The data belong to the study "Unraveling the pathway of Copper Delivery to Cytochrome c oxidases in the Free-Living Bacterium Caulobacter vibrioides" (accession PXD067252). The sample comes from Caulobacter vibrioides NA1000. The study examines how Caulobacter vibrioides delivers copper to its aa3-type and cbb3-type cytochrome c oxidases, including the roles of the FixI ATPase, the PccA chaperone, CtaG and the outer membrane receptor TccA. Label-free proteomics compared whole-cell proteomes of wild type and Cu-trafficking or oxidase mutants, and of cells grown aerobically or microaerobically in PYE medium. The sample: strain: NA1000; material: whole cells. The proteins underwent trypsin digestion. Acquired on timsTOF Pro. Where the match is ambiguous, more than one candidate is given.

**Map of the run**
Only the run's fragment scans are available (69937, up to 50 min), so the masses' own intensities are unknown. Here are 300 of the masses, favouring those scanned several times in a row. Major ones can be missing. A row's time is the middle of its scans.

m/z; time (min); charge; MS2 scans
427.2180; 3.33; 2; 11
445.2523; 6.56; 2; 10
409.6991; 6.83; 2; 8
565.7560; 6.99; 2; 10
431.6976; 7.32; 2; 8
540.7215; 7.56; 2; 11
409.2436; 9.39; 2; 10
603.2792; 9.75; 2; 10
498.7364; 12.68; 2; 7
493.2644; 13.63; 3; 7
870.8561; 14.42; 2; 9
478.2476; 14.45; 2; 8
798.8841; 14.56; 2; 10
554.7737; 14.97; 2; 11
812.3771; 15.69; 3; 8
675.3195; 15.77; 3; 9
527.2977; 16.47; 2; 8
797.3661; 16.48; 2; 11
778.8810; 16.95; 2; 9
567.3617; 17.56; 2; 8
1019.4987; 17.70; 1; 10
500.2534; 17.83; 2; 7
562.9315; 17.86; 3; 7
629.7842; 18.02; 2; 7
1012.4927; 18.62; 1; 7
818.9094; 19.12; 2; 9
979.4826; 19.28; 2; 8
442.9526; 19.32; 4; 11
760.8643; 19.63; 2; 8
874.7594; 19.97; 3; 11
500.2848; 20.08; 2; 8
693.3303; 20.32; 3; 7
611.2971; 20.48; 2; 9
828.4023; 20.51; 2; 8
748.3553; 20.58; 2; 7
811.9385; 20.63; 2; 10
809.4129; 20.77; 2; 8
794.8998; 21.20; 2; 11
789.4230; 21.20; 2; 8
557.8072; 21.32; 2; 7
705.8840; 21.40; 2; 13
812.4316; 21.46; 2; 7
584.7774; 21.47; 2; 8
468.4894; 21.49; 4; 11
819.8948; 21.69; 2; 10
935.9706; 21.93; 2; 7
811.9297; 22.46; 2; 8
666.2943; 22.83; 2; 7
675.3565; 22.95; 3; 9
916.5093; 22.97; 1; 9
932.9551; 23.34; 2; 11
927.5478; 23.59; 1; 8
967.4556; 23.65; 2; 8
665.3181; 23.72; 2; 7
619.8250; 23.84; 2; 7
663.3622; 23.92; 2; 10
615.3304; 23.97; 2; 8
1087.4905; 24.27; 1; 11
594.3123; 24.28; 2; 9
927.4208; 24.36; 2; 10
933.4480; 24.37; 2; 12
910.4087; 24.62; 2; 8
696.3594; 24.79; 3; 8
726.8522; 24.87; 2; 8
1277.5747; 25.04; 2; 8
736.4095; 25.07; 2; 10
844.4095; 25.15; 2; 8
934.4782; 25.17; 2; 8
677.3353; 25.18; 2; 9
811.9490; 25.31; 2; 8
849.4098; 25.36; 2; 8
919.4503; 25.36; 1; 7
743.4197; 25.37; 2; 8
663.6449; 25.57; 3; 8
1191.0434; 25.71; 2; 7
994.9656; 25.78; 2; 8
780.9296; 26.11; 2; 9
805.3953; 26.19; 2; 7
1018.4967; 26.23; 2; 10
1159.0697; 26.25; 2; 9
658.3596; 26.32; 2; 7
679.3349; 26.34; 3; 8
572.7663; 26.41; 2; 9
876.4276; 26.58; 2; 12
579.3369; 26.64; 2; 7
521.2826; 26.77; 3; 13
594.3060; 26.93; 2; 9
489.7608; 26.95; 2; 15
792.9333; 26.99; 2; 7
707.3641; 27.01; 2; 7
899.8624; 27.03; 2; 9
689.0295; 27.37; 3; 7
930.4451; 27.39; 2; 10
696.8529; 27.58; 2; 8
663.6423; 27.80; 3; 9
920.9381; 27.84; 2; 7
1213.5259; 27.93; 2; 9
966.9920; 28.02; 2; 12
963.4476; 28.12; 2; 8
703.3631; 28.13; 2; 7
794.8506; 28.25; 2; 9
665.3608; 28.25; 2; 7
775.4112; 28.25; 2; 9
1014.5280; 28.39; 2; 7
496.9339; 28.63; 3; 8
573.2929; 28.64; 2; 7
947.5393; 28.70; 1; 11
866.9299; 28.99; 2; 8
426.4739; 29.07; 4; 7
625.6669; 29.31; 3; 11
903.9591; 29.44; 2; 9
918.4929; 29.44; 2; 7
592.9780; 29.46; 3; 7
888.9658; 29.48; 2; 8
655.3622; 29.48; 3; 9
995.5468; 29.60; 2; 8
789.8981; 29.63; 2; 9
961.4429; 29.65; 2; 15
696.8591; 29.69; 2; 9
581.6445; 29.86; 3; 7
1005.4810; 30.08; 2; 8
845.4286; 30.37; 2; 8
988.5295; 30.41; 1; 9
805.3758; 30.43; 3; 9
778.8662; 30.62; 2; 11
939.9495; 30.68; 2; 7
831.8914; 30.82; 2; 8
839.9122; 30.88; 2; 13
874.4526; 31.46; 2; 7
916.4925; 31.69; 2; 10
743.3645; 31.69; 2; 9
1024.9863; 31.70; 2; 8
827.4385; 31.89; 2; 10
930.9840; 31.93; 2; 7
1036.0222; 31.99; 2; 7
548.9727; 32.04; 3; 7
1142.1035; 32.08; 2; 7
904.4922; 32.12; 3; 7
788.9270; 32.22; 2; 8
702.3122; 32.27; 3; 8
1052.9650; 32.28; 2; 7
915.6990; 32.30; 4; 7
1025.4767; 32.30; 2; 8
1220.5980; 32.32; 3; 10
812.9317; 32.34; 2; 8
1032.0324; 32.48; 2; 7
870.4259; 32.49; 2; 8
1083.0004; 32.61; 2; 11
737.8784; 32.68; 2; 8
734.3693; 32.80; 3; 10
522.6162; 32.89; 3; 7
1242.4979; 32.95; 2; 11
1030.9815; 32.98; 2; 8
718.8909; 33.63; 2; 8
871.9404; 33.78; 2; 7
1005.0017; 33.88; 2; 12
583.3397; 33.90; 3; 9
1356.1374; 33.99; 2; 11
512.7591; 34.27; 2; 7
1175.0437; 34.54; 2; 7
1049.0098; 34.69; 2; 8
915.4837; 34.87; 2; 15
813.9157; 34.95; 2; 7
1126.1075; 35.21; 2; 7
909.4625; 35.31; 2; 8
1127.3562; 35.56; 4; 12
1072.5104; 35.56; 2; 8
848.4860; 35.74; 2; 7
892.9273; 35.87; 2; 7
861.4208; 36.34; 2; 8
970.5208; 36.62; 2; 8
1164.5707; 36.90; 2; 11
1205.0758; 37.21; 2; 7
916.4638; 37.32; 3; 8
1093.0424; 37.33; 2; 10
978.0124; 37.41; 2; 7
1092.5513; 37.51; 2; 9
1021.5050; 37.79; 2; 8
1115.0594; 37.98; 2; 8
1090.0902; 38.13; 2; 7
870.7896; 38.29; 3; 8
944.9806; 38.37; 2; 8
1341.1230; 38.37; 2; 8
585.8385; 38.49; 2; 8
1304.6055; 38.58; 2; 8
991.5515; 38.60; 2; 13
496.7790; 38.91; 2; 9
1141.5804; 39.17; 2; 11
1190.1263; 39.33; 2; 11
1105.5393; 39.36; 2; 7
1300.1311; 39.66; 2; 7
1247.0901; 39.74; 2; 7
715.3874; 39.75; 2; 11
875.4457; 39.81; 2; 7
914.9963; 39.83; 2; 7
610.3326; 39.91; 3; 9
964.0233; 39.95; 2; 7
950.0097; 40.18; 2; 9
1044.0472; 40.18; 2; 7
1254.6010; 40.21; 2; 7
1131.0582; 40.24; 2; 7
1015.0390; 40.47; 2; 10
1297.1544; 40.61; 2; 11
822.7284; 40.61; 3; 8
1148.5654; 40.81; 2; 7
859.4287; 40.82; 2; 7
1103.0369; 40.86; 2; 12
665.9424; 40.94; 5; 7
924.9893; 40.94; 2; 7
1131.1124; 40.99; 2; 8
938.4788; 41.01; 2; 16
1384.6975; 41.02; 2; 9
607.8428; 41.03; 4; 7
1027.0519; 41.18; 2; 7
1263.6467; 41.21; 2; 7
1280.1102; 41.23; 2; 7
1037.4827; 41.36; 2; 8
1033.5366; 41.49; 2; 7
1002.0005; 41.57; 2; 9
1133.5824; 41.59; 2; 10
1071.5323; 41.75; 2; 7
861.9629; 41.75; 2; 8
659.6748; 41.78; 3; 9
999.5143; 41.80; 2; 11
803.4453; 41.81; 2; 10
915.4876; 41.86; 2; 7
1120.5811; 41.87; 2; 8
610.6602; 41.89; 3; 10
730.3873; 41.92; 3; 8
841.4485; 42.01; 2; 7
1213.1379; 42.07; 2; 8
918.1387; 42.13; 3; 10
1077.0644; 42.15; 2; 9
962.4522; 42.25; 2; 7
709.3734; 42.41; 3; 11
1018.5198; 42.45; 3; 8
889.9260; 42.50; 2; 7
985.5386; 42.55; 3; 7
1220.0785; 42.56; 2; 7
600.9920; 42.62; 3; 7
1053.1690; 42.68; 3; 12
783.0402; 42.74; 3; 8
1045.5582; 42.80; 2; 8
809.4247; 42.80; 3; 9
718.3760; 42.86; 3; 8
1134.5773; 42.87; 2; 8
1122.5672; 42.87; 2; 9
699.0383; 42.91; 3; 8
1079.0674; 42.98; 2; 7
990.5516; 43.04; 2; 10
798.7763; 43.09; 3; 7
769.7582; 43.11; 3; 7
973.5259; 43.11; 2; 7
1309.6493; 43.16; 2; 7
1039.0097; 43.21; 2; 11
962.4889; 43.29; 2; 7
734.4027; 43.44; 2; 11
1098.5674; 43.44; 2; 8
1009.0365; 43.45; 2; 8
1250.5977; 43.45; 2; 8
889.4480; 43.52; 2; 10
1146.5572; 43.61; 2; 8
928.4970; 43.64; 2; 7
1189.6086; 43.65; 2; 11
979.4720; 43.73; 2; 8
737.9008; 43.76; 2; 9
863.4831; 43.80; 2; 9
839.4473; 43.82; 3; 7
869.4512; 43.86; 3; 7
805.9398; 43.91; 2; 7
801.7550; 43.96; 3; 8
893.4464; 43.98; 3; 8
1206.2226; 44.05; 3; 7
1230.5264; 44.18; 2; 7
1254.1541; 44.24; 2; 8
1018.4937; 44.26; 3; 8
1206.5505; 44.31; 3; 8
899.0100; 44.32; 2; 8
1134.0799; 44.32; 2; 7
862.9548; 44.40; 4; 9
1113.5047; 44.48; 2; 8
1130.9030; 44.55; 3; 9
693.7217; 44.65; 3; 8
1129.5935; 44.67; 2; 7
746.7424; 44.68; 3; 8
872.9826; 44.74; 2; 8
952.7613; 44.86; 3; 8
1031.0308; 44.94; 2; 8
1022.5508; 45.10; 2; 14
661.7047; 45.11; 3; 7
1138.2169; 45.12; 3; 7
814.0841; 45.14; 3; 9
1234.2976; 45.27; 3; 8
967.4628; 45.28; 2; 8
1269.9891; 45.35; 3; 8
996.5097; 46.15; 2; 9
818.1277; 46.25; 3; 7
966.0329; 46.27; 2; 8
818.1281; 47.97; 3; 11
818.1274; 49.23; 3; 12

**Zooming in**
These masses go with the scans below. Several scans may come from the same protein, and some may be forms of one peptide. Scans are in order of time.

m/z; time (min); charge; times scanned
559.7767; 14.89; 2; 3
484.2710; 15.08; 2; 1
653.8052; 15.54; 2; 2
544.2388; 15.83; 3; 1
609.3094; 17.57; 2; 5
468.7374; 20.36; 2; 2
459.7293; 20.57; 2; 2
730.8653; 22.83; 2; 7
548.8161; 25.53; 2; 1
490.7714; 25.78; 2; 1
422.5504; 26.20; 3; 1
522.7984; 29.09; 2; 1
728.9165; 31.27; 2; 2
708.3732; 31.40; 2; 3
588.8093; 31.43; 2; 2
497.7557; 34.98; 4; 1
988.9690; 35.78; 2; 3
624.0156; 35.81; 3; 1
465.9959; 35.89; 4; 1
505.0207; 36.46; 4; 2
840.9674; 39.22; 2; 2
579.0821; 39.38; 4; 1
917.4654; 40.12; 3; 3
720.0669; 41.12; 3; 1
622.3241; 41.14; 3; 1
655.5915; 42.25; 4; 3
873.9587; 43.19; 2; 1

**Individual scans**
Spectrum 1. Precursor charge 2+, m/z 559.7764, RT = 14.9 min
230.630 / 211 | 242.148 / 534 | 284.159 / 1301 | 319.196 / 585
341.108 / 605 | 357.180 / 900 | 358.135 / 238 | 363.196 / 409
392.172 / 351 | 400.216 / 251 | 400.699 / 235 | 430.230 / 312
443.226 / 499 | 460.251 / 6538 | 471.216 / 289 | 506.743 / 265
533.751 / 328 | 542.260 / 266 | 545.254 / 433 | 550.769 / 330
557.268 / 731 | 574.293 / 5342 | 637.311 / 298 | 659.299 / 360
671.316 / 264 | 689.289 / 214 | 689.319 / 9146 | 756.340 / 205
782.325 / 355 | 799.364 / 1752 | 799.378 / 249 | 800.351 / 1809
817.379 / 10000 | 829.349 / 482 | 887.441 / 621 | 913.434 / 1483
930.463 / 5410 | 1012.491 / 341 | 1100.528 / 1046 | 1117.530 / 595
Candidate peptides:
- STLQDNPSTR (99%)
Source protein: Large ribosomal subunit protein uL30 (rpmD, B8H4F2)
Peak assignments: y3 at 363.20; y4 at 460.25; y5 at 574.29; y6 at 689.32; y7 at 817.38; y8 at 930.46; b4 at 430.23; b5 at 545.25; b6 at 659.30; y4-NH3 at 443.23; y5-NH3 at 557.27; y6-H2O at 671.32; y7-H2O at 799.36; y7-NH3 at 800.35; y8-NH3 at 913.43; b3-H2O at 284.16; parent-H2O++ at 550.77; LQ internal at 242.15; QDN internal at 358.14; LQDN internal at 471.22

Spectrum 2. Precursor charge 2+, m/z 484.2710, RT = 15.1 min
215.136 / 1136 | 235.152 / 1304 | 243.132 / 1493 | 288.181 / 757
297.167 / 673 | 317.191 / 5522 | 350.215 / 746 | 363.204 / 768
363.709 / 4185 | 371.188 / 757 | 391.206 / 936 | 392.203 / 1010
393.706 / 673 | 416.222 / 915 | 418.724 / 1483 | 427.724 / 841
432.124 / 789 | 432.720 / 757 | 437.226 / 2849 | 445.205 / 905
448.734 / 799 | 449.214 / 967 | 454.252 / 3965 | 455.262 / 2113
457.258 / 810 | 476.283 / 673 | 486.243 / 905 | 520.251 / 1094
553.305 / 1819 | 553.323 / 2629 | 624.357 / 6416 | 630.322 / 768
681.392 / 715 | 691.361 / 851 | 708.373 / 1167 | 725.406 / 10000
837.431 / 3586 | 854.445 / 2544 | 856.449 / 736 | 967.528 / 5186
Candidate peptides:
- LETAVHAAR (99%)
Source protein: Host cell attachment protein (CCNA_02604, A0A0H3CAZ2)
Peak assignments: y3 at 317.19; y4 at 454.25; y5 at 553.32; y6 at 624.36; y7 at 725.41; y7++ at 363.20; y8 at 854.45; y8++ at 427.72; b2 at 243.13; y4-NH3 at 437.23; y7-NH3 at 708.37; y8-NH3 at 837.43; y8-H2O++ at 418.72; a2 at 215.14; parent at 967.53

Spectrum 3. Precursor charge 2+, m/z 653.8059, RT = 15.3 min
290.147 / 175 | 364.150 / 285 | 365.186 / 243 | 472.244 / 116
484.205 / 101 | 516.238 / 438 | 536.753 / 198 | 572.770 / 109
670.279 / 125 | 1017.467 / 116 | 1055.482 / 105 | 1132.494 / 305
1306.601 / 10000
Candidate peptides:
- YAEVDGRPEDR (99%)
Source protein: prephenate dehydratase (CCNA_03028, A0A0H3CAK0)
Peak assignments: y2 at 290.15; y4 at 516.24; y6++ at 365.19; y9++ at 536.75; b3 at 364.15; b9 at 1017.47; b10 at 1132.49; y9-NH3 at 1055.48; parent at 1306.60

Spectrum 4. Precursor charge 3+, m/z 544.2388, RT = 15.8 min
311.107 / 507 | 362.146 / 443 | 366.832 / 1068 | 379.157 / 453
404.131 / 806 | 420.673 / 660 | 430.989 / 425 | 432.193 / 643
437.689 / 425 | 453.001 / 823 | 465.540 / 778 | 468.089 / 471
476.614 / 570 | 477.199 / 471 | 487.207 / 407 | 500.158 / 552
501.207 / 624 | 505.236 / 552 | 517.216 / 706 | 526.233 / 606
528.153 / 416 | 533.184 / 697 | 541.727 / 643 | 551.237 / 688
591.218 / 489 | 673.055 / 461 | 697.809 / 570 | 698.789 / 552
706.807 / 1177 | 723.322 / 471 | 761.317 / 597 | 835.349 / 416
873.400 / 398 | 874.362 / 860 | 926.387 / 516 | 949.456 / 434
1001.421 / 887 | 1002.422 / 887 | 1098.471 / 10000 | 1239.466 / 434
Candidate peptides:
- AFQGEPGANSHEAC[+57.0215]R (30%)
Source protein: prephenate dehydratase (CCNA_03028, A0A0H3CAK0), if the peptide is right
Peak assignments: y9 at 1001.42; y9++ at 501.21; y10 at 1098.47; y13++ at 706.81; y4-H2O at 517.22; y8-H2O at 926.39; y13-H2O++ at 697.81; y9 M+1 at 1002.42

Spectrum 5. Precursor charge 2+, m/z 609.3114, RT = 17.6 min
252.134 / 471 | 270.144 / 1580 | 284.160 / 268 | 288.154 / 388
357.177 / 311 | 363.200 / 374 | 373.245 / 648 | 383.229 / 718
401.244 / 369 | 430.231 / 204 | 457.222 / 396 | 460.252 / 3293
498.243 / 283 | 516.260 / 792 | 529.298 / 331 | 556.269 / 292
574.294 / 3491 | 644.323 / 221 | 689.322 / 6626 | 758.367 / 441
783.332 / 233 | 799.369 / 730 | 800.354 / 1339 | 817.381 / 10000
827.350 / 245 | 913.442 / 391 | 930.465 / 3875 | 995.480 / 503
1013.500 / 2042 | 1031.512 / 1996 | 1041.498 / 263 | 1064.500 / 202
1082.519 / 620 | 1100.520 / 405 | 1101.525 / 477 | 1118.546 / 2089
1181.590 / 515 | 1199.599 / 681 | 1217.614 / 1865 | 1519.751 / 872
Against scan 1, this peptide measures about 99.07 Da heavier. Recurring here: that scan's y3, y4, y5, y6, y7 and y8. Shifted by that mass: that scan's b4 to 529.30 (b5 here), b5 to 644.32 (b6 here), b6 to 758.37 (b7 here).
Candidate peptides:
- VSTLQDNPSTR (99%)
Source protein: Large ribosomal subunit protein uL30 (rpmD, B8H4F2)
Peak assignments: y3 at 363.20; y4 at 460.25; y5 at 574.29; y6 at 689.32; y7 at 817.38; y8 at 930.47; y9 at 1031.51; y9++ at 516.26; y10 at 1118.55; b3 at 288.15; b4 at 401.24; b5 at 529.30; b6 at 644.32; b7 at 758.37; y7-H2O at 799.37; y7-NH3 at 800.35; y8-NH3 at 913.44; y8-NH3++ at 457.22; y9-H2O at 1013.50; y10-NH3 at 1101.53; b3-H2O at 270.14; b4-H2O at 383.23; a4 at 373.25; parent at 1217.61; LQD internal at 357.18; STLQ internal at 430.23

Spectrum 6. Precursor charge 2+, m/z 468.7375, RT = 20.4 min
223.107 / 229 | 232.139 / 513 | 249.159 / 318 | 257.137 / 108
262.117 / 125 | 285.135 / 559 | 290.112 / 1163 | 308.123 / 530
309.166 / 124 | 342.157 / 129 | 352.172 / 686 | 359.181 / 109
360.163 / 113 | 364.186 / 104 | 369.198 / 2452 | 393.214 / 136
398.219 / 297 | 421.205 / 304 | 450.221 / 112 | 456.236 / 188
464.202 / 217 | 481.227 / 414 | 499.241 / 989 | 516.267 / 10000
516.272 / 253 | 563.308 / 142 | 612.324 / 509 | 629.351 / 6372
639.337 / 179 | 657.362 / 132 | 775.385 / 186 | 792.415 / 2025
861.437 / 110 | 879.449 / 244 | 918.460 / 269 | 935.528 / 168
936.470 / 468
Candidate peptides:
- GSYIFHGR (99%)
Source protein: Large ribosomal subunit protein uL18 (rplR, B8H4F0)
Peak assignments: y2 at 232.14; y3 at 369.20; y4 at 516.27; y5 at 629.35; y6 at 792.42; y7 at 879.45; b3 at 308.12; b4 at 421.21; y3-NH3 at 352.17; y4-NH3 at 499.24; y5-NH3 at 612.32; y6-NH3 at 775.39; y7-H2O at 861.44; b3-H2O at 290.11; a4 at 393.21; parent at 936.47; FH-CO internal at 257.14; FH internal at 285.14; FHG internal at 342.16; SYI internal at 364.19; IFH internal at 398.22

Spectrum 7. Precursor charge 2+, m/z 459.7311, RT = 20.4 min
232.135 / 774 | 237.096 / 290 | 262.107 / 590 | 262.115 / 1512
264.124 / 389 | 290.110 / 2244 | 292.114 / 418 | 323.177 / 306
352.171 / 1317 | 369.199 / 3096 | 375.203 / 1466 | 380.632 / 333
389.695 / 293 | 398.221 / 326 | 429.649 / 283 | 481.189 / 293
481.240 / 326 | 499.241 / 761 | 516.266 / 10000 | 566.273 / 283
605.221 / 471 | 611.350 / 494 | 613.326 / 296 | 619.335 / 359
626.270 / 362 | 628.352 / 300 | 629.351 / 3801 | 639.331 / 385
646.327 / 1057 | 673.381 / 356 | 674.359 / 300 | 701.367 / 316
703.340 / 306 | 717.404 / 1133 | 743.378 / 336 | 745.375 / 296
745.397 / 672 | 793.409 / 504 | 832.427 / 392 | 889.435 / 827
Candidate peptides:
- GS[-18.0106]YIFHGR (40%)
Source protein: Large ribosomal subunit protein uL18 (rplR, B8H4F0), if the peptide is right
Peak assignments: y3 at 369.20; y4 at 516.27; y5 at 629.35; b3 at 290.11; y3-NH3 at 352.17; y4-NH3 at 499.24; a3 at 262.12; IFH internal at 398.22

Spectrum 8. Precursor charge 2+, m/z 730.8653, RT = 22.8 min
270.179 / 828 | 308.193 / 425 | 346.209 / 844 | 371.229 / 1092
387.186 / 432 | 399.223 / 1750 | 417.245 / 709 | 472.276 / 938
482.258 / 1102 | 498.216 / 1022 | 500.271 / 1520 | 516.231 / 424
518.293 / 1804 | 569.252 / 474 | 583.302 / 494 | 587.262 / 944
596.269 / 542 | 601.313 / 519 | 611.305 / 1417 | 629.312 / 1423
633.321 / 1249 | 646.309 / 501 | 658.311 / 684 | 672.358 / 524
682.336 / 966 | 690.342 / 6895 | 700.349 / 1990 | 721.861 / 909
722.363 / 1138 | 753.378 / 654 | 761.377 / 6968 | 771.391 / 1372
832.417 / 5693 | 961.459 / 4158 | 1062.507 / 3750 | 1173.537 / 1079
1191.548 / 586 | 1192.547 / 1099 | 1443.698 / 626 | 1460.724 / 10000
Candidate peptides:
- LGVETEAAGDTAGAAK (99%)
Source protein: prephenate dehydratase (CCNA_03028, A0A0H3CAK0)
Peak assignments: y4 at 346.21; y5 at 417.25; y6 at 518.29; y7 at 633.32; y8 at 690.34; y9 at 761.38; y10 at 832.42; y11 at 961.46; y12 at 1062.51; y13 at 1191.55; b3 at 270.18; b4 at 399.22; b5 at 500.27; b6 at 629.31; b7 at 700.35; b8 at 771.39; y13-H2O at 1173.54; b5-H2O at 482.26; b6-H2O at 611.31; b7-H2O at 682.34; b8-H2O at 753.38; a4 at 371.23; a5 at 472.28; a7 at 672.36; parent-H2O++ at 721.86; parent at 1460.72; GVET internal at 387.19; parent-H2O++ M+1 at 722.36

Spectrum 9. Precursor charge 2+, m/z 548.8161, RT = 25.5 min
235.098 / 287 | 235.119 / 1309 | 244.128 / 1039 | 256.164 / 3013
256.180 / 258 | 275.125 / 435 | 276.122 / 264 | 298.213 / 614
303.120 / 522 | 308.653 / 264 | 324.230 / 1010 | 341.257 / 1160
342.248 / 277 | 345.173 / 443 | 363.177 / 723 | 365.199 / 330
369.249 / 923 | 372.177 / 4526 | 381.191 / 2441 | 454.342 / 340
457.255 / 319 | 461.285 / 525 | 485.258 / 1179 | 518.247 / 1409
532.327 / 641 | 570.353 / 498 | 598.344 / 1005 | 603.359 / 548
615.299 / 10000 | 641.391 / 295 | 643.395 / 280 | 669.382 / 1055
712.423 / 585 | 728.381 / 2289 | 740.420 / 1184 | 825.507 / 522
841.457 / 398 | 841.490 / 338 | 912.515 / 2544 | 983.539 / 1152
Candidate peptides: not identified

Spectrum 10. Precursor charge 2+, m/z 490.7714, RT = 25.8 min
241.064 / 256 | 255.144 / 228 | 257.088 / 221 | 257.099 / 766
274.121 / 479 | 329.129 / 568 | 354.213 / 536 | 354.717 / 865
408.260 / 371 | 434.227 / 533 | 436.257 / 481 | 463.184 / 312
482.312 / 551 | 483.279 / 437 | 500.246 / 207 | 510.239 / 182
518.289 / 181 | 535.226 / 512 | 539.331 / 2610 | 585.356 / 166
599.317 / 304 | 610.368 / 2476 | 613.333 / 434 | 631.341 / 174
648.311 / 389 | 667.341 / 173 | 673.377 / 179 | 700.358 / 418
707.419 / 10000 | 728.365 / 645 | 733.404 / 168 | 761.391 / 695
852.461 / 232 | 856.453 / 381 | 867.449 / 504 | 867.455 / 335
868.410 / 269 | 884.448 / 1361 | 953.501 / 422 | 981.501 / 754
Candidate peptides:
- IC[+57.0215]PAGPLPR (99%)
Source protein: Phosphatidylglycerol--prolipoprotein diacylglyceryl transferase (lgt, B8GZV6)
Peak assignments: y4 at 482.31; y5 at 539.33; y6 at 610.37; y7 at 707.42; y7++ at 354.21; y8 at 867.45; y8++ at 434.23; b2 at 274.12; y2-NH3 at 255.14; C[+57.0215]PA internal at 329.13; PAGPL internal at 436.26

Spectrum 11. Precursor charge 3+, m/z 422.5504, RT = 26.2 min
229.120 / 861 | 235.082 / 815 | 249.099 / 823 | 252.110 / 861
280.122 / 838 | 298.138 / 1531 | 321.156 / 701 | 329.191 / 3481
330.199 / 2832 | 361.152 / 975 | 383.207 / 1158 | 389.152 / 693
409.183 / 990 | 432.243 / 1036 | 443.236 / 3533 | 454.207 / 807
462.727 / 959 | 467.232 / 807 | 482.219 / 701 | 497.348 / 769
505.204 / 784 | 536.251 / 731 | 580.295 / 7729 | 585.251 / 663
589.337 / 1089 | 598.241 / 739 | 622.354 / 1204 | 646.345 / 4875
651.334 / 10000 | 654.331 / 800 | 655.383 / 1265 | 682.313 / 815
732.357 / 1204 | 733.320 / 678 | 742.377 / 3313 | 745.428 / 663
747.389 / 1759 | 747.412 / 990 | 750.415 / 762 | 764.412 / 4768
Candidate peptides:
- LLDC[+57.0215]LAHNPGR (99%)
Source protein: Two-component response regulator (CCNA_01362, A0A0H3C740)
Peak assignments: y3 at 329.19; y4 at 443.24; y5 at 580.30; y6 at 651.33; y7 at 764.41; y8++ at 462.73; y7-NH3 at 747.39; LD internal at 229.12; HN internal at 252.11; C[+57.0215]LAH internal at 482.22

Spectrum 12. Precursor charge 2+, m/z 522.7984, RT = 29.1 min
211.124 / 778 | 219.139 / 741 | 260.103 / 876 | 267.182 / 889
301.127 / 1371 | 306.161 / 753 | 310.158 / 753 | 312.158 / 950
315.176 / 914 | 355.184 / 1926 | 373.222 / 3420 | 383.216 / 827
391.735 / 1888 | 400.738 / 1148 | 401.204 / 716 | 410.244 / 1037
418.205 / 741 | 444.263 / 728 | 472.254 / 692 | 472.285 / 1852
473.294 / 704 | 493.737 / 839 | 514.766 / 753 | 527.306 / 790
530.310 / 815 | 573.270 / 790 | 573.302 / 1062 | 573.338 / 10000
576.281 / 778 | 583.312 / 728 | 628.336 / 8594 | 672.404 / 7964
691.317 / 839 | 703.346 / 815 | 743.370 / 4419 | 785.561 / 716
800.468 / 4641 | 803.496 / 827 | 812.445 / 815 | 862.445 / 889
Candidate peptides:
- LMQVTVTPR (99%)
Source protein: DegQ-family trypsin-like serine prototease (CCNA_00738, A0A0H3C5F5)
Peak assignments: y3 at 373.22; y4 at 472.29; y5 at 573.34; y6 at 672.40; y7 at 800.47; y7++ at 400.74; b4 at 472.25; b5 at 573.30; y7-H2O++ at 391.74; b3-H2O at 355.18; a4 at 444.26

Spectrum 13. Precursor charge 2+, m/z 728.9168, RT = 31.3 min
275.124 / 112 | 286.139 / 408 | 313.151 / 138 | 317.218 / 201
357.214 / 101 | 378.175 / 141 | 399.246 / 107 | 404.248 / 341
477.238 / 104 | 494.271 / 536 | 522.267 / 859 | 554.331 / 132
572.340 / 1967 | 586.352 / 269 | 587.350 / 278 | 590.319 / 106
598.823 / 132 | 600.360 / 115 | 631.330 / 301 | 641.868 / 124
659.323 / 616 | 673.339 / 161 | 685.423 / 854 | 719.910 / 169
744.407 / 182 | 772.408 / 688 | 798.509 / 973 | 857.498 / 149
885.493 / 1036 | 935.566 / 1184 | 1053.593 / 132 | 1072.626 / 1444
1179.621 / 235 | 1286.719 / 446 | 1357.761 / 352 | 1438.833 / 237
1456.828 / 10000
Candidate peptides:
- VADVHHLLPASGLK (99%)
Source protein: prephenate dehydratase (CCNA_03028, A0A0H3CAK0)
Peak assignments: y3 at 317.22; y4 at 404.25; y6 at 572.34; y7 at 685.42; y8 at 798.51; y9 at 935.57; y10 at 1072.63; y11++ at 586.35; y12 at 1286.72; y13 at 1357.76; b3 at 286.14; b5 at 522.27; b6 at 659.32; b7 at 772.41; b8 at 885.49; b10 at 1053.59; y6-H2O at 554.33; b12-H2O at 1179.62; b12-H2O++ at 590.32; a5 at 494.27; a6 at 631.33; a8 at 857.50; parent-H2O++ at 719.91; parent at 1456.83; HH internal at 275.12; PASG internal at 313.15

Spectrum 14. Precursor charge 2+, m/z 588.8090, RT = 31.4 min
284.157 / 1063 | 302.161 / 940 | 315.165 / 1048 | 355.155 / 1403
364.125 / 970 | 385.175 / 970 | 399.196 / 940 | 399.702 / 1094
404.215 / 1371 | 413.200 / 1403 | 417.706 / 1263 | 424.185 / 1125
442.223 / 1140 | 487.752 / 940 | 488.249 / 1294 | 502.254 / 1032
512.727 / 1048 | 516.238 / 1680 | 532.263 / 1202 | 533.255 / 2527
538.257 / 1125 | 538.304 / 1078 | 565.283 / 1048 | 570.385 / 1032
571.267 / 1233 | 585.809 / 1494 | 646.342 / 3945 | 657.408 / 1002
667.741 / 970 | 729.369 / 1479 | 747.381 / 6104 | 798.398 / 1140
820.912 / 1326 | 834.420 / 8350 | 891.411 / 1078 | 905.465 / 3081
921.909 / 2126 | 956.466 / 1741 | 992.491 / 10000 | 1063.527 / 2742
Candidate peptides:
- LASASTLEAEGK (99%)
Source protein: Large ribosomal subunit protein uL18 (rplR, B8H4F0)
Peak assignments: y4 at 404.22; y5 at 533.26; y6 at 646.34; y7 at 747.38; y8 at 834.42; y9 at 905.47; y10 at 992.49; y11 at 1063.53; y11++ at 532.26; y3-H2O at 315.17; y5-NH3 at 516.24; y7-H2O at 729.37

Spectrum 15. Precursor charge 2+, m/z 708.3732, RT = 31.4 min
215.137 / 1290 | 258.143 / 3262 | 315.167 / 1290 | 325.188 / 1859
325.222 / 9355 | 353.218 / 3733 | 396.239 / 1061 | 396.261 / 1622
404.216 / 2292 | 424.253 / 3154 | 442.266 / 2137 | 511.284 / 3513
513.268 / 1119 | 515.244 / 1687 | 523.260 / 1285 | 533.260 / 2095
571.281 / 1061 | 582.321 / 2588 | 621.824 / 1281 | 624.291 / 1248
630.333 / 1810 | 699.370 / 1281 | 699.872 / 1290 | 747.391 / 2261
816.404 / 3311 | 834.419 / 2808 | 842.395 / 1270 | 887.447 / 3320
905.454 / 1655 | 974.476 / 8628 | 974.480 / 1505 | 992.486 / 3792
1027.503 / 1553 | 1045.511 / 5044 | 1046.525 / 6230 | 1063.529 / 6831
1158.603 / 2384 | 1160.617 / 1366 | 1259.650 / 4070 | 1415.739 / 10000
Against scan 14, the neutral mass is about 239.13 Da heavier. The peaks in common include that scan's y4, y5, y7, y8 and y9.
Candidate peptides:
- GVTLAS[-18.0106]ASTLEAEGK (75%)
- GVTLASAS[-18.0106]TLEAEGK (10%)
The fragments leave the site open.
Source protein: Large ribosomal subunit protein uL18 (rplR, B8H4F0)
Peak assignments, assuming the first: y4 at 404.22; y5 at 533.26; y7 at 747.39; y8 at 834.42; y9 at 905.45; y10 at 974.48; y11 at 1045.51; y11++ at 523.26; y12 at 1158.60; y13 at 1259.65; y13++ at 630.33; b3 at 258.14; b5 at 442.27; b6 at 511.28; b7 at 582.32; y3-H2O at 315.17; y5-H2O at 515.24; y8-H2O at 816.40; y9-H2O at 887.45; y11-H2O at 1027.50; y12-NH3++ at 571.28; y13-NH3++ at 621.82; b4-H2O at 353.22; b5-H2O at 424.25; parent-H2O++ at 699.37; parent-NH3++ at 699.87; parent at 1415.74; TL internal at 215.14; LAS[-18.0106]A internal at 325.19

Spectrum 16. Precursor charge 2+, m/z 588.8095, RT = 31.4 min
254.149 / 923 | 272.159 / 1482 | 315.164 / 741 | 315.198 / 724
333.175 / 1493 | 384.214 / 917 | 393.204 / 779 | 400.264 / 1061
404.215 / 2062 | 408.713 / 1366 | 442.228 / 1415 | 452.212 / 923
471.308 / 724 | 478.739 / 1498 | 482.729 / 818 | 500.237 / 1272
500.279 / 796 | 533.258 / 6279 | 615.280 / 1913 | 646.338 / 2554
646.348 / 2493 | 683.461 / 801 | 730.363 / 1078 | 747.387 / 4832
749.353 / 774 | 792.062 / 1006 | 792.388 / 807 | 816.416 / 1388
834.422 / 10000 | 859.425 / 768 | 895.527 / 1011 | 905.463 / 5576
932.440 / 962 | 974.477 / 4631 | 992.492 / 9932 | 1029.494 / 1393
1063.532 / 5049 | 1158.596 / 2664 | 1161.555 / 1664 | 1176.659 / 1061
The same precursor as scan 14 and at about the same time. The peaks in common include that scan's y4, y5, y6, y7, y8, y9, y10 and y11.
Candidate peptides:
- LASASTLEAEGK (99%)
Source protein: Large ribosomal subunit protein uL18 (rplR, B8H4F0)
Peak assignments: y3 at 333.18; y4 at 404.22; y5 at 533.26; y6 at 646.34; y7 at 747.39; y8 at 834.42; y9 at 905.46; y10 at 992.49; y11 at 1063.53; b3 at 272.16; y3-H2O at 315.16; y7-NH3 at 730.36; y8-H2O at 816.42; y8-H2O++ at 408.71; y10-H2O at 974.48; b3-H2O at 254.15

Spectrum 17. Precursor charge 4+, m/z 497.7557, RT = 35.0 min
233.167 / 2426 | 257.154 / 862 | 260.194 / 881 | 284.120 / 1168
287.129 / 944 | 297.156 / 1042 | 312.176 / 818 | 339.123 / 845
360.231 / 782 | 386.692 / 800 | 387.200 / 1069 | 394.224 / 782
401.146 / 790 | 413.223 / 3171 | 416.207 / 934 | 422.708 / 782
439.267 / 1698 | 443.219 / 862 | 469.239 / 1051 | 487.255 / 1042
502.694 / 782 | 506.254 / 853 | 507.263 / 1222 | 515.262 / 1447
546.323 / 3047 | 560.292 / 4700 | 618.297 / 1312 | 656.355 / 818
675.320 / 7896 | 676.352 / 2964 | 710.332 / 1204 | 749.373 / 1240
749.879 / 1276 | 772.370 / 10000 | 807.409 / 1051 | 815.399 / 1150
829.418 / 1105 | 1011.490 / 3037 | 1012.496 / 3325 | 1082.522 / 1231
Candidate peptides:
- FLVMTADKAPAAPDFTHR (99%)
Source protein: prephenate dehydratase (CCNA_03028, A0A0H3CAK0)
Peak assignments: y2 at 312.18; y3 at 413.22; y4 at 560.29; y5 at 675.32; y6 at 772.37; y6++ at 386.69; y9 at 1011.49; y9++ at 506.25; y10 at 1082.52; y14++ at 749.37; b3 at 360.23; a2 at 233.17; y14++ M+1 at 749.88; y9 M+1 at 1012.50

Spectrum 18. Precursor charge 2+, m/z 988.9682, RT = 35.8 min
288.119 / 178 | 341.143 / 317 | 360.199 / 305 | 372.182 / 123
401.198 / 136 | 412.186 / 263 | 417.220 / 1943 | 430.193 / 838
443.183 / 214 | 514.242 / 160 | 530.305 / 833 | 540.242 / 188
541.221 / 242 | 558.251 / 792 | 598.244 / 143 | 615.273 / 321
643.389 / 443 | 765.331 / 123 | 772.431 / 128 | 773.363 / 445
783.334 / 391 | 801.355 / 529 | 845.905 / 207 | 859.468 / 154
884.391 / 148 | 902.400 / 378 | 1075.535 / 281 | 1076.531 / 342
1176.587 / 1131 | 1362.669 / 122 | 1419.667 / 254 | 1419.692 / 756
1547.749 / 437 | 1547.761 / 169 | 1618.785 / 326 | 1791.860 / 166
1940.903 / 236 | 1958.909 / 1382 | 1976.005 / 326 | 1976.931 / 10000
Candidate peptides:
- GETAAQGWTSESELLGGQR (99%)
Source protein: Acetyltransferase (CCNA_00914, A0A0H3C5W8)
Peak assignments: y3 at 360.20; y4 at 417.22; y5 at 530.31; y6 at 643.39; y7 at 772.43; y8 at 859.47; y10 at 1075.54; y11 at 1176.59; y12 at 1362.67; y13 at 1419.69; y14 at 1547.75; y15 at 1618.79; b3 at 288.12; b5 at 430.19; b6 at 558.25; b7 at 615.27; b8 at 801.36; b9 at 902.40; b4-H2O at 341.14; b5-H2O at 412.19; b6-H2O at 540.24; b6-NH3 at 541.22; b7-NH3 at 598.24; b9-H2O at 884.39; a8 at 773.36; parent at 1976.93; y10 M+1 at 1076.53

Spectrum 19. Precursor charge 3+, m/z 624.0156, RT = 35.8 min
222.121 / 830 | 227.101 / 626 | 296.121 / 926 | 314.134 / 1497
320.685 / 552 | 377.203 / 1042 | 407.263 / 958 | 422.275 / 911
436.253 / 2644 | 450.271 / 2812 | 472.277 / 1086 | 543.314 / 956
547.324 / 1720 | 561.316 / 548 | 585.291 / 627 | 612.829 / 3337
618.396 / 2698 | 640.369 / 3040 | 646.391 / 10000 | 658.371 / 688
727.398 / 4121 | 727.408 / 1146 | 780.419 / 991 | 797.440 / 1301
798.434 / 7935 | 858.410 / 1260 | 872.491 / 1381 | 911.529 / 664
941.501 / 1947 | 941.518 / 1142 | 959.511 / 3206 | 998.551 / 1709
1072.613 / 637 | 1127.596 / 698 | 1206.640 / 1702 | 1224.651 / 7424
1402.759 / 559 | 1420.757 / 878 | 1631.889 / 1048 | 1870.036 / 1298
Candidate peptides: no reliable match

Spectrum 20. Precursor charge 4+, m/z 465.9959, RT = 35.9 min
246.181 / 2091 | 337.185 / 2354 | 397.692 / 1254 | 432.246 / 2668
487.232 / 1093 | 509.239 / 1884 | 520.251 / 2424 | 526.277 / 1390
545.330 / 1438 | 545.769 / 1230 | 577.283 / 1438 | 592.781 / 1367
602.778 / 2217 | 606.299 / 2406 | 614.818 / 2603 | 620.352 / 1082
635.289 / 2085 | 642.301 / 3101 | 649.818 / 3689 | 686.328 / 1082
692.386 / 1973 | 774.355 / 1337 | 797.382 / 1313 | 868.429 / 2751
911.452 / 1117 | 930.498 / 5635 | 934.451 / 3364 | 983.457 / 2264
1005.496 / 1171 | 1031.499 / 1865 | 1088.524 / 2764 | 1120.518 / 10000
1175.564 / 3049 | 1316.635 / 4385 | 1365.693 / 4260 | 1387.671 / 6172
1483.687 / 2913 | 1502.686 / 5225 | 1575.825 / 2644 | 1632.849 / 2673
Candidate peptides:
- IDGPLHDRPEWLADVK (90%)
Source protein: Host cell attachment protein (CCNA_02604, A0A0H3CAZ2)
Peak assignments: y2 at 246.18; y4 at 432.25; y5 at 545.33; y10++ at 614.82; y11 at 1365.69; y13 at 1575.83; y14 at 1632.85; b11 at 1316.64; b11-H2O++ at 649.82

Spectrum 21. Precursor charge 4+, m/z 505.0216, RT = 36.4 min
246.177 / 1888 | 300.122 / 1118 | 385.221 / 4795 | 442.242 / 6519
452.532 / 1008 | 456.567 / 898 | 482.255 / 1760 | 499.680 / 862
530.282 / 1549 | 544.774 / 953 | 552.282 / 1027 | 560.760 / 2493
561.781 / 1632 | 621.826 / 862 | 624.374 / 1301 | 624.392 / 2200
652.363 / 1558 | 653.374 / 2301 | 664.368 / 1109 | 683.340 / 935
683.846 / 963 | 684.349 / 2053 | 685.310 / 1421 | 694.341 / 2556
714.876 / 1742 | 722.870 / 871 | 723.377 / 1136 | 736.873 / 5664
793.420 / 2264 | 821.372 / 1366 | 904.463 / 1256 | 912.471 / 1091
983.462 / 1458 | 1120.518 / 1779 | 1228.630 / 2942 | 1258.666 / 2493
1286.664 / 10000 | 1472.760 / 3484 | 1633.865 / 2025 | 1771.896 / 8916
Candidate peptides:
- RIDGPLHDRPEWLADVK (99%)
Source protein: Host cell attachment protein (CCNA_02604, A0A0H3CAZ2)
Peak assignments: y2 at 246.18; y10 at 1228.63; y11++ at 683.34; b3 at 385.22; b4 at 442.24; b8 at 904.46; b11 at 1286.66; b12 at 1472.76; b12++ at 736.87; b13++ at 793.42; b15 at 1771.90; a11 at 1258.67; y11++ M+1 at 683.85

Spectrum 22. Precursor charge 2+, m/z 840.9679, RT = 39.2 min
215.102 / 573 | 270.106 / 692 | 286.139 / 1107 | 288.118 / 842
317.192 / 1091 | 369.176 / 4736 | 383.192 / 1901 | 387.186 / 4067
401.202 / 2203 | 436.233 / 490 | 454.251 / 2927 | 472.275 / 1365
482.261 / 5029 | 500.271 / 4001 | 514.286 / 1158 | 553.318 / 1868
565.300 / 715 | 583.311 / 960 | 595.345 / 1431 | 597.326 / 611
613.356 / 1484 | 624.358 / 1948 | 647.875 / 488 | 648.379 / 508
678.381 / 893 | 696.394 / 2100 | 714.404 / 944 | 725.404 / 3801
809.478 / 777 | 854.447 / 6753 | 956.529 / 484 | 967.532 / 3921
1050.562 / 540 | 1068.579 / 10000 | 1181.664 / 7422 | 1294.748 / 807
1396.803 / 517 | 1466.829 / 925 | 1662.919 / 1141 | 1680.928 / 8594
Compared with scan 2, this peptide measures about 713.39 Da heavier. Recurring here: that scan's y3, y4, y5, y6, y7 and y8. Moved by the same mass: scan 2's b2 to 956.53 (b9 here).
Candidate peptides:
- VDATIITLETAVHAAR (99%)
Source protein: Host cell attachment protein (CCNA_02604, A0A0H3CAZ2)
Peak assignments: y3 at 317.19; y4 at 454.25; y5 at 553.32; y6 at 624.36; y7 at 725.40; y8 at 854.45; y9 at 967.53; y10 at 1068.58; y11 at 1181.66; y12 at 1294.75; y12++ at 647.88; y14 at 1466.83; b2 at 215.10; b3 at 286.14; b4 at 387.19; b5 at 500.27; b6 at 613.36; b7 at 714.40; b9 at 956.53; y10-H2O at 1050.56; b4-H2O at 369.18; b5-H2O at 482.26; b6-H2O at 595.35; b7-H2O at 696.39; b8-H2O at 809.48; a5 at 472.28; parent at 1680.93; DAT-H2O internal at 270.11; DAT internal at 288.12; DATI internal at 401.20; y12++ M+1 at 648.38

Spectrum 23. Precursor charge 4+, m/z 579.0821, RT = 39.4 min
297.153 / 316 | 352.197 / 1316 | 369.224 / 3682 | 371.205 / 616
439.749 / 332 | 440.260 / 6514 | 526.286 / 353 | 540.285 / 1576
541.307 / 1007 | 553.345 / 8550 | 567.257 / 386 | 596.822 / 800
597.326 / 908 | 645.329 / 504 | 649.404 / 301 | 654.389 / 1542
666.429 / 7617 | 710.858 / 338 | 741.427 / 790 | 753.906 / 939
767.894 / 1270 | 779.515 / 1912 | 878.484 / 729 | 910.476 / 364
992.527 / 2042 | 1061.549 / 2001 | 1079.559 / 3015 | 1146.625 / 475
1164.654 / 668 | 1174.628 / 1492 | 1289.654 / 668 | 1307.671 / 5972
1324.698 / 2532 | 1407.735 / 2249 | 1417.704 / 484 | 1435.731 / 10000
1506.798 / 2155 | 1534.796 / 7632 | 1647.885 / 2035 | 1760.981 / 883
Candidate peptides:
- RVDAVISHNSIDQVILIAPPR (99%)
Source protein: Host cell attachment protein (CCNA_02604, A0A0H3CAZ2)
Peak assignments: y3 at 369.22; y4 at 440.26; y5 at 553.35; y6 at 666.43; y7 at 779.52; b3 at 371.21; b5 at 541.31; b6 at 654.39; b7 at 741.43; b8 at 878.48; b8++ at 439.75; b9 at 992.53; b10 at 1079.56; b10++ at 540.29; b11++ at 596.82; b12 at 1307.67; b13 at 1435.73; b14 at 1534.80; b14++ at 767.89; b15 at 1647.89; b16 at 1760.98; y3-NH3 at 352.20; y6-NH3 at 649.40; b10-H2O at 1061.55; b11-H2O at 1174.63; b12-H2O at 1289.65; b12-H2O++ at 645.33; b13-H2O at 1417.70; a13 at 1407.74; a14 at 1506.80; b11++ M+1 at 597.33

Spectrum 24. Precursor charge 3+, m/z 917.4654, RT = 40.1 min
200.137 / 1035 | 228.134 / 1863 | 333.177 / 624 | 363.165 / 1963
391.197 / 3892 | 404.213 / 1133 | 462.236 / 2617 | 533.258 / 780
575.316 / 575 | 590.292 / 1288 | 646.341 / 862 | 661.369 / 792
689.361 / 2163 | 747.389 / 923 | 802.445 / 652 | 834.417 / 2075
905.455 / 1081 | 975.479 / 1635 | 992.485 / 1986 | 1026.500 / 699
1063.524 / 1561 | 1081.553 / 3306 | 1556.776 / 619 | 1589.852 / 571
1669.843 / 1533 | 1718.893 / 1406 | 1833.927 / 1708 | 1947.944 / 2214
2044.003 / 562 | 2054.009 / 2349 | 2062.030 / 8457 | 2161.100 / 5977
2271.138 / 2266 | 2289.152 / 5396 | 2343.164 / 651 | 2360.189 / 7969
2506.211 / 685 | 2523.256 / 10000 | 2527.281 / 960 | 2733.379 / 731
Compared with scan 16, the neutral mass is about 1573.77 Da heavier. The peaks in common include that scan's y4, y5, y6, y7, y8, y9, y10 and y11.
Candidate peptides:
- NIYAQVIDDERGVTLASASTLEAEGK (99%)
Source protein: Large ribosomal subunit protein uL18 (rplR, B8H4F0)
Peak assignments: y3 at 333.18; y4 at 404.21; y5 at 533.26; y6 at 646.34; y7 at 747.39; y8 at 834.42; y9 at 905.46; y10 at 992.49; y11 at 1063.52; y16 at 1589.85; y17 at 1718.89; y18 at 1833.93; y20 at 2062.03; y21 at 2161.10; y22 at 2289.15; y23 at 2360.19; y24 at 2523.26; b2 at 228.13; b3 at 391.20; b4 at 462.24; b5 at 590.29; b6 at 689.36; b7 at 802.45; y20-H2O at 2044.00; y22-H2O at 2271.14; y23-NH3 at 2343.16; y24-NH3 at 2506.21; b14-H2O at 1556.78; b15-H2O at 1669.84; a2 at 200.14; a6 at 661.37; YAQ internal at 363.17

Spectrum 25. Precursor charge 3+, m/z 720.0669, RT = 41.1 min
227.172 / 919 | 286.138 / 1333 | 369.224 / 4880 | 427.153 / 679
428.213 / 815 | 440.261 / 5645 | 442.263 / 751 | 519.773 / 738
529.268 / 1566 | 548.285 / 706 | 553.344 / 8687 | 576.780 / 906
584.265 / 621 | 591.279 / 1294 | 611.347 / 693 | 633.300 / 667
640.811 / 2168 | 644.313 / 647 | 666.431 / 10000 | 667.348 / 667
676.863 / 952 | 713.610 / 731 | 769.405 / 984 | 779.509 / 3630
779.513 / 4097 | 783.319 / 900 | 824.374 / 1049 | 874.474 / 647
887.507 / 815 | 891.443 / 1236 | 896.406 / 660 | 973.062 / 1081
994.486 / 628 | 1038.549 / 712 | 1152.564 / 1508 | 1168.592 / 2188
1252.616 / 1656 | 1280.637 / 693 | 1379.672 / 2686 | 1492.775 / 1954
Compared with scan 23, the neutral mass is about 155.12 Da lighter. Shared peaks include that scan's y3, y4, y5, y6 and y7. Moved by the same mass: scan 23's b12 to 1152.56 (b11 here), b14 to 1379.67 (b13 here), b15 to 1492.78 (b14 here).
Candidate peptides:
- VDAVISHN[+0.9840]SIDQVILIAPPR (80%)
Source protein: Host cell attachment protein (CCNA_02604, A0A0H3CAZ2), if the peptide is right
Peak assignments: y3 at 369.22; y4 at 440.26; y5 at 553.34; y6 at 666.43; y7 at 779.51; y16++ at 887.51; b3 at 286.14; b11 at 1152.56; b11++ at 576.78; b12++ at 640.81; b13 at 1379.67; b14 at 1492.78

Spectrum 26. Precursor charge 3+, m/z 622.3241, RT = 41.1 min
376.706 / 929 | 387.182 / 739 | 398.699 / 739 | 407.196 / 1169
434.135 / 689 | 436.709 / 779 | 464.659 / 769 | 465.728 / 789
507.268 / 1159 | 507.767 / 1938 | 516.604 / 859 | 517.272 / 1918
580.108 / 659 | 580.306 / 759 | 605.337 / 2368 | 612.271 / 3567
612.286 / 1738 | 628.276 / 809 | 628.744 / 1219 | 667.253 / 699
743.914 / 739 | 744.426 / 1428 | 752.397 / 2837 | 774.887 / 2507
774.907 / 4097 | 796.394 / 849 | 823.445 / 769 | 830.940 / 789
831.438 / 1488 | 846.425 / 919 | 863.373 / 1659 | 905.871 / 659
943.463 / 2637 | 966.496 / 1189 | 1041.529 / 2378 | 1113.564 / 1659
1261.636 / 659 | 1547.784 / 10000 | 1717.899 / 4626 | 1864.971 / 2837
Candidate peptides:
- FGLPQRDDLAFVVMEK (90%)
Source protein: Acetyltransferase (CCNA_00914, A0A0H3C5W8)
Peak assignments: y3 at 407.20; y5 at 605.34; y6 at 752.40; y6++ at 376.71; y7 at 823.45; y13 at 1547.78; y13+++ at 516.60; y14++ at 830.94; y15 at 1717.90; b10 at 1113.56; y9-H2O++ at 517.27; parent at 1864.97; PQRDD internal at 612.27; y14++ M+1 at 831.44

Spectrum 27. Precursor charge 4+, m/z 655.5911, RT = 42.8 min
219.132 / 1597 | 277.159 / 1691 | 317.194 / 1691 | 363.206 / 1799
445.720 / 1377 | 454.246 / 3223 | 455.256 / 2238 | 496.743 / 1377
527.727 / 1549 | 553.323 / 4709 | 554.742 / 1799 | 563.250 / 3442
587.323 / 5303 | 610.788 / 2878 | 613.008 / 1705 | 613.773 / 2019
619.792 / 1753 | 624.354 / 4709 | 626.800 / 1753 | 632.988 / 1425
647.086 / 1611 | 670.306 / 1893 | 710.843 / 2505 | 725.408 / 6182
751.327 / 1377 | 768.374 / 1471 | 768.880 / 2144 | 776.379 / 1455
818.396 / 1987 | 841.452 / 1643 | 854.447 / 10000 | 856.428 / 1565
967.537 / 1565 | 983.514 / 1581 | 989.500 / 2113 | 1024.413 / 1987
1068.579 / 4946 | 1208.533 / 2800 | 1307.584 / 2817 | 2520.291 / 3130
Against scan 22, this peptide measures about 938.41 Da heavier. The peaks in common include scan 22's y3, y4, y5, y6, y7, y8, y9 and y10.
Candidate peptides:
- VTGSDAHDRVDATIITLETAVHAAR (90%)
Source protein: Host cell attachment protein (CCNA_02604, A0A0H3CAZ2)
Peak assignments: y3 at 317.19; y4 at 454.25; y5 at 553.32; y5++ at 277.16; y6 at 624.35; y7 at 725.41; y7++ at 363.21; y8 at 854.45; y9 at 967.54; y10 at 1068.58; y17+++ at 613.01; y24 at 2520.29; b15++ at 776.38; b13-H2O at 1307.58; b14-H2O++ at 710.84; b16-NH3++ at 818.40; b19-H2O++ at 989.50

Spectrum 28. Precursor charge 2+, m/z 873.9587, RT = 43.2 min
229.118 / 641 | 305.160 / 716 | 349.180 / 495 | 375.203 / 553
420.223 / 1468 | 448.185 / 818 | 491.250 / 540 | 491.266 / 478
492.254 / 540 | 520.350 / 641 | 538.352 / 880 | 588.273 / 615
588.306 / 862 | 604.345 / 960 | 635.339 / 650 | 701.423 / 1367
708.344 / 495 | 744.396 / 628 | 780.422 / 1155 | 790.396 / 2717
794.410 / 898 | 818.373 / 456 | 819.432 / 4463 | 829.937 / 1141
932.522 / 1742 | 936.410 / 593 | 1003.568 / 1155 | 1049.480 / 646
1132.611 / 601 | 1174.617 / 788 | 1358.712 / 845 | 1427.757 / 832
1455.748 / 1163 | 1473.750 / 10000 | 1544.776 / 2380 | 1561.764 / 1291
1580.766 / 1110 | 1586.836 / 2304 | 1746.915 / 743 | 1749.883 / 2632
Candidate peptides:
- PLLTLYKDDDLADIAA (70%)
Source protein: Acetyltransferase (CCNA_00914, A0A0H3C5W8), if the peptide is right
Peak assignments: b5 at 538.35; b6 at 701.42; b10 at 1174.62; b12 at 1358.71; b13 at 1473.75; b14 at 1586.84; b5-H2O at 520.35; b11-H2O++ at 635.34; b13-H2O at 1455.75; parent at 1746.92

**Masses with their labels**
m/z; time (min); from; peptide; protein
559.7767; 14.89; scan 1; STLQDNPSTR; rpmD
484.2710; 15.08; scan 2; LETAVHAAR; Host cell attachment protein (A0A0H3CAZ2)
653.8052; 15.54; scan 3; YAEVDGRPEDR; prephenate dehydratase (A0A0H3CAK0)
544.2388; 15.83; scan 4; AFQGEPGANSHEAC[+57.0215]R (only a guess); prephenate dehydratase (A0A0H3CAK0), if the peptide is right
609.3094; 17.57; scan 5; VSTLQDNPSTR; rpmD
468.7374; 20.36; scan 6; GSYIFHGR; rplR
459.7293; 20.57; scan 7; GS[-18.0106]YIFHGR (only a guess); rplR, if the peptide is right
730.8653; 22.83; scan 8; LGVETEAAGDTAGAAK; prephenate dehydratase (A0A0H3CAK0)
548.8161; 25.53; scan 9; unassigned; -
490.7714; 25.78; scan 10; IC[+57.0215]PAGPLPR; lgt
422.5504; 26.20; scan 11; LLDC[+57.0215]LAHNPGR; Two-component response regulator (A0A0H3C740)
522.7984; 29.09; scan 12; LMQVTVTPR; DegQ-family trypsin-like serine prototease (A0A0H3C5F5)
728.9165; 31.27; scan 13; VADVHHLLPASGLK; prephenate dehydratase (A0A0H3CAK0)
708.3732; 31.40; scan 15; GVTLAS[-18.0106]ASTLEAEGK (site uncertain); rplR
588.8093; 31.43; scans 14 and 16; LASASTLEAEGK; rplR
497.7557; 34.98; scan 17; FLVMTADKAPAAPDFTHR; prephenate dehydratase (A0A0H3CAK0)
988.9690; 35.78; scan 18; GETAAQGWTSESELLGGQR; Acetyltransferase (A0A0H3C5W8)
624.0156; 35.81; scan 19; unassigned; -
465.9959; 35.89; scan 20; IDGPLHDRPEWLADVK; Host cell attachment protein (A0A0H3CAZ2)
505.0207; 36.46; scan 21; RIDGPLHDRPEWLADVK; Host cell attachment protein (A0A0H3CAZ2)
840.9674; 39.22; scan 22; VDATIITLETAVHAAR; Host cell attachment protein (A0A0H3CAZ2)
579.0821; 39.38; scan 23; RVDAVISHNSIDQVILIAPPR; Host cell attachment protein (A0A0H3CAZ2)
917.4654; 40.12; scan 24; NIYAQVIDDERGVTLASASTLEAEGK; rplR
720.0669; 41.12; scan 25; VDAVISHN[+0.9840]SIDQVILIAPPR (uncertain); Host cell attachment protein (A0A0H3CAZ2), if the peptide is right
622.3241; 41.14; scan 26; FGLPQRDDLAFVVMEK; Acetyltransferase (A0A0H3C5W8)
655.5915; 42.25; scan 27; VTGSDAHDRVDATIITLETAVHAAR; Host cell attachment protein (A0A0H3CAZ2)
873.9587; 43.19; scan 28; PLLTLYKDDDLADIAA (uncertain); Acetyltransferase (A0A0H3C5W8), if the peptide is right

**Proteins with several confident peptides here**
- Scans 1 and 5: 2 peptides of Large ribosomal subunit protein uL30 (rpmD, B8H4F2). These scans cover residues 37-47 of its 61 residues.
- Scans 2, 20, 21, 22, 23 and 27: 6 peptides of Host cell attachment protein (CCNA_02604, A0A0H3CAZ2). These scans cover residues 24-40, 72-92 and 109-133 of its 138 residues. Scan 25 may belong here too.
- Scans 3, 8, 13 and 17: 4 peptides of prephenate dehydratase (CCNA_03028, A0A0H3CAK0). These scans cover residues 63-76, 120-135, 176-193 and 241-251 of its 283 residues. Scan 4 may belong here too.
- Scans 6, 14, 15, 16 and 24: 4 peptides of Large ribosomal subunit protein uL18 (rplR, B8H4F0). These scans cover residues 38-63 and 94-101 of its 116 residues. Scan 7 may belong here too.
- Scans 18 and 26: 2 peptides of Acetyltransferase (CCNA_00914, A0A0H3C5W8). These scans cover residues 25-43 and 158-173 of its 175 residues. Scan 28 may belong here too.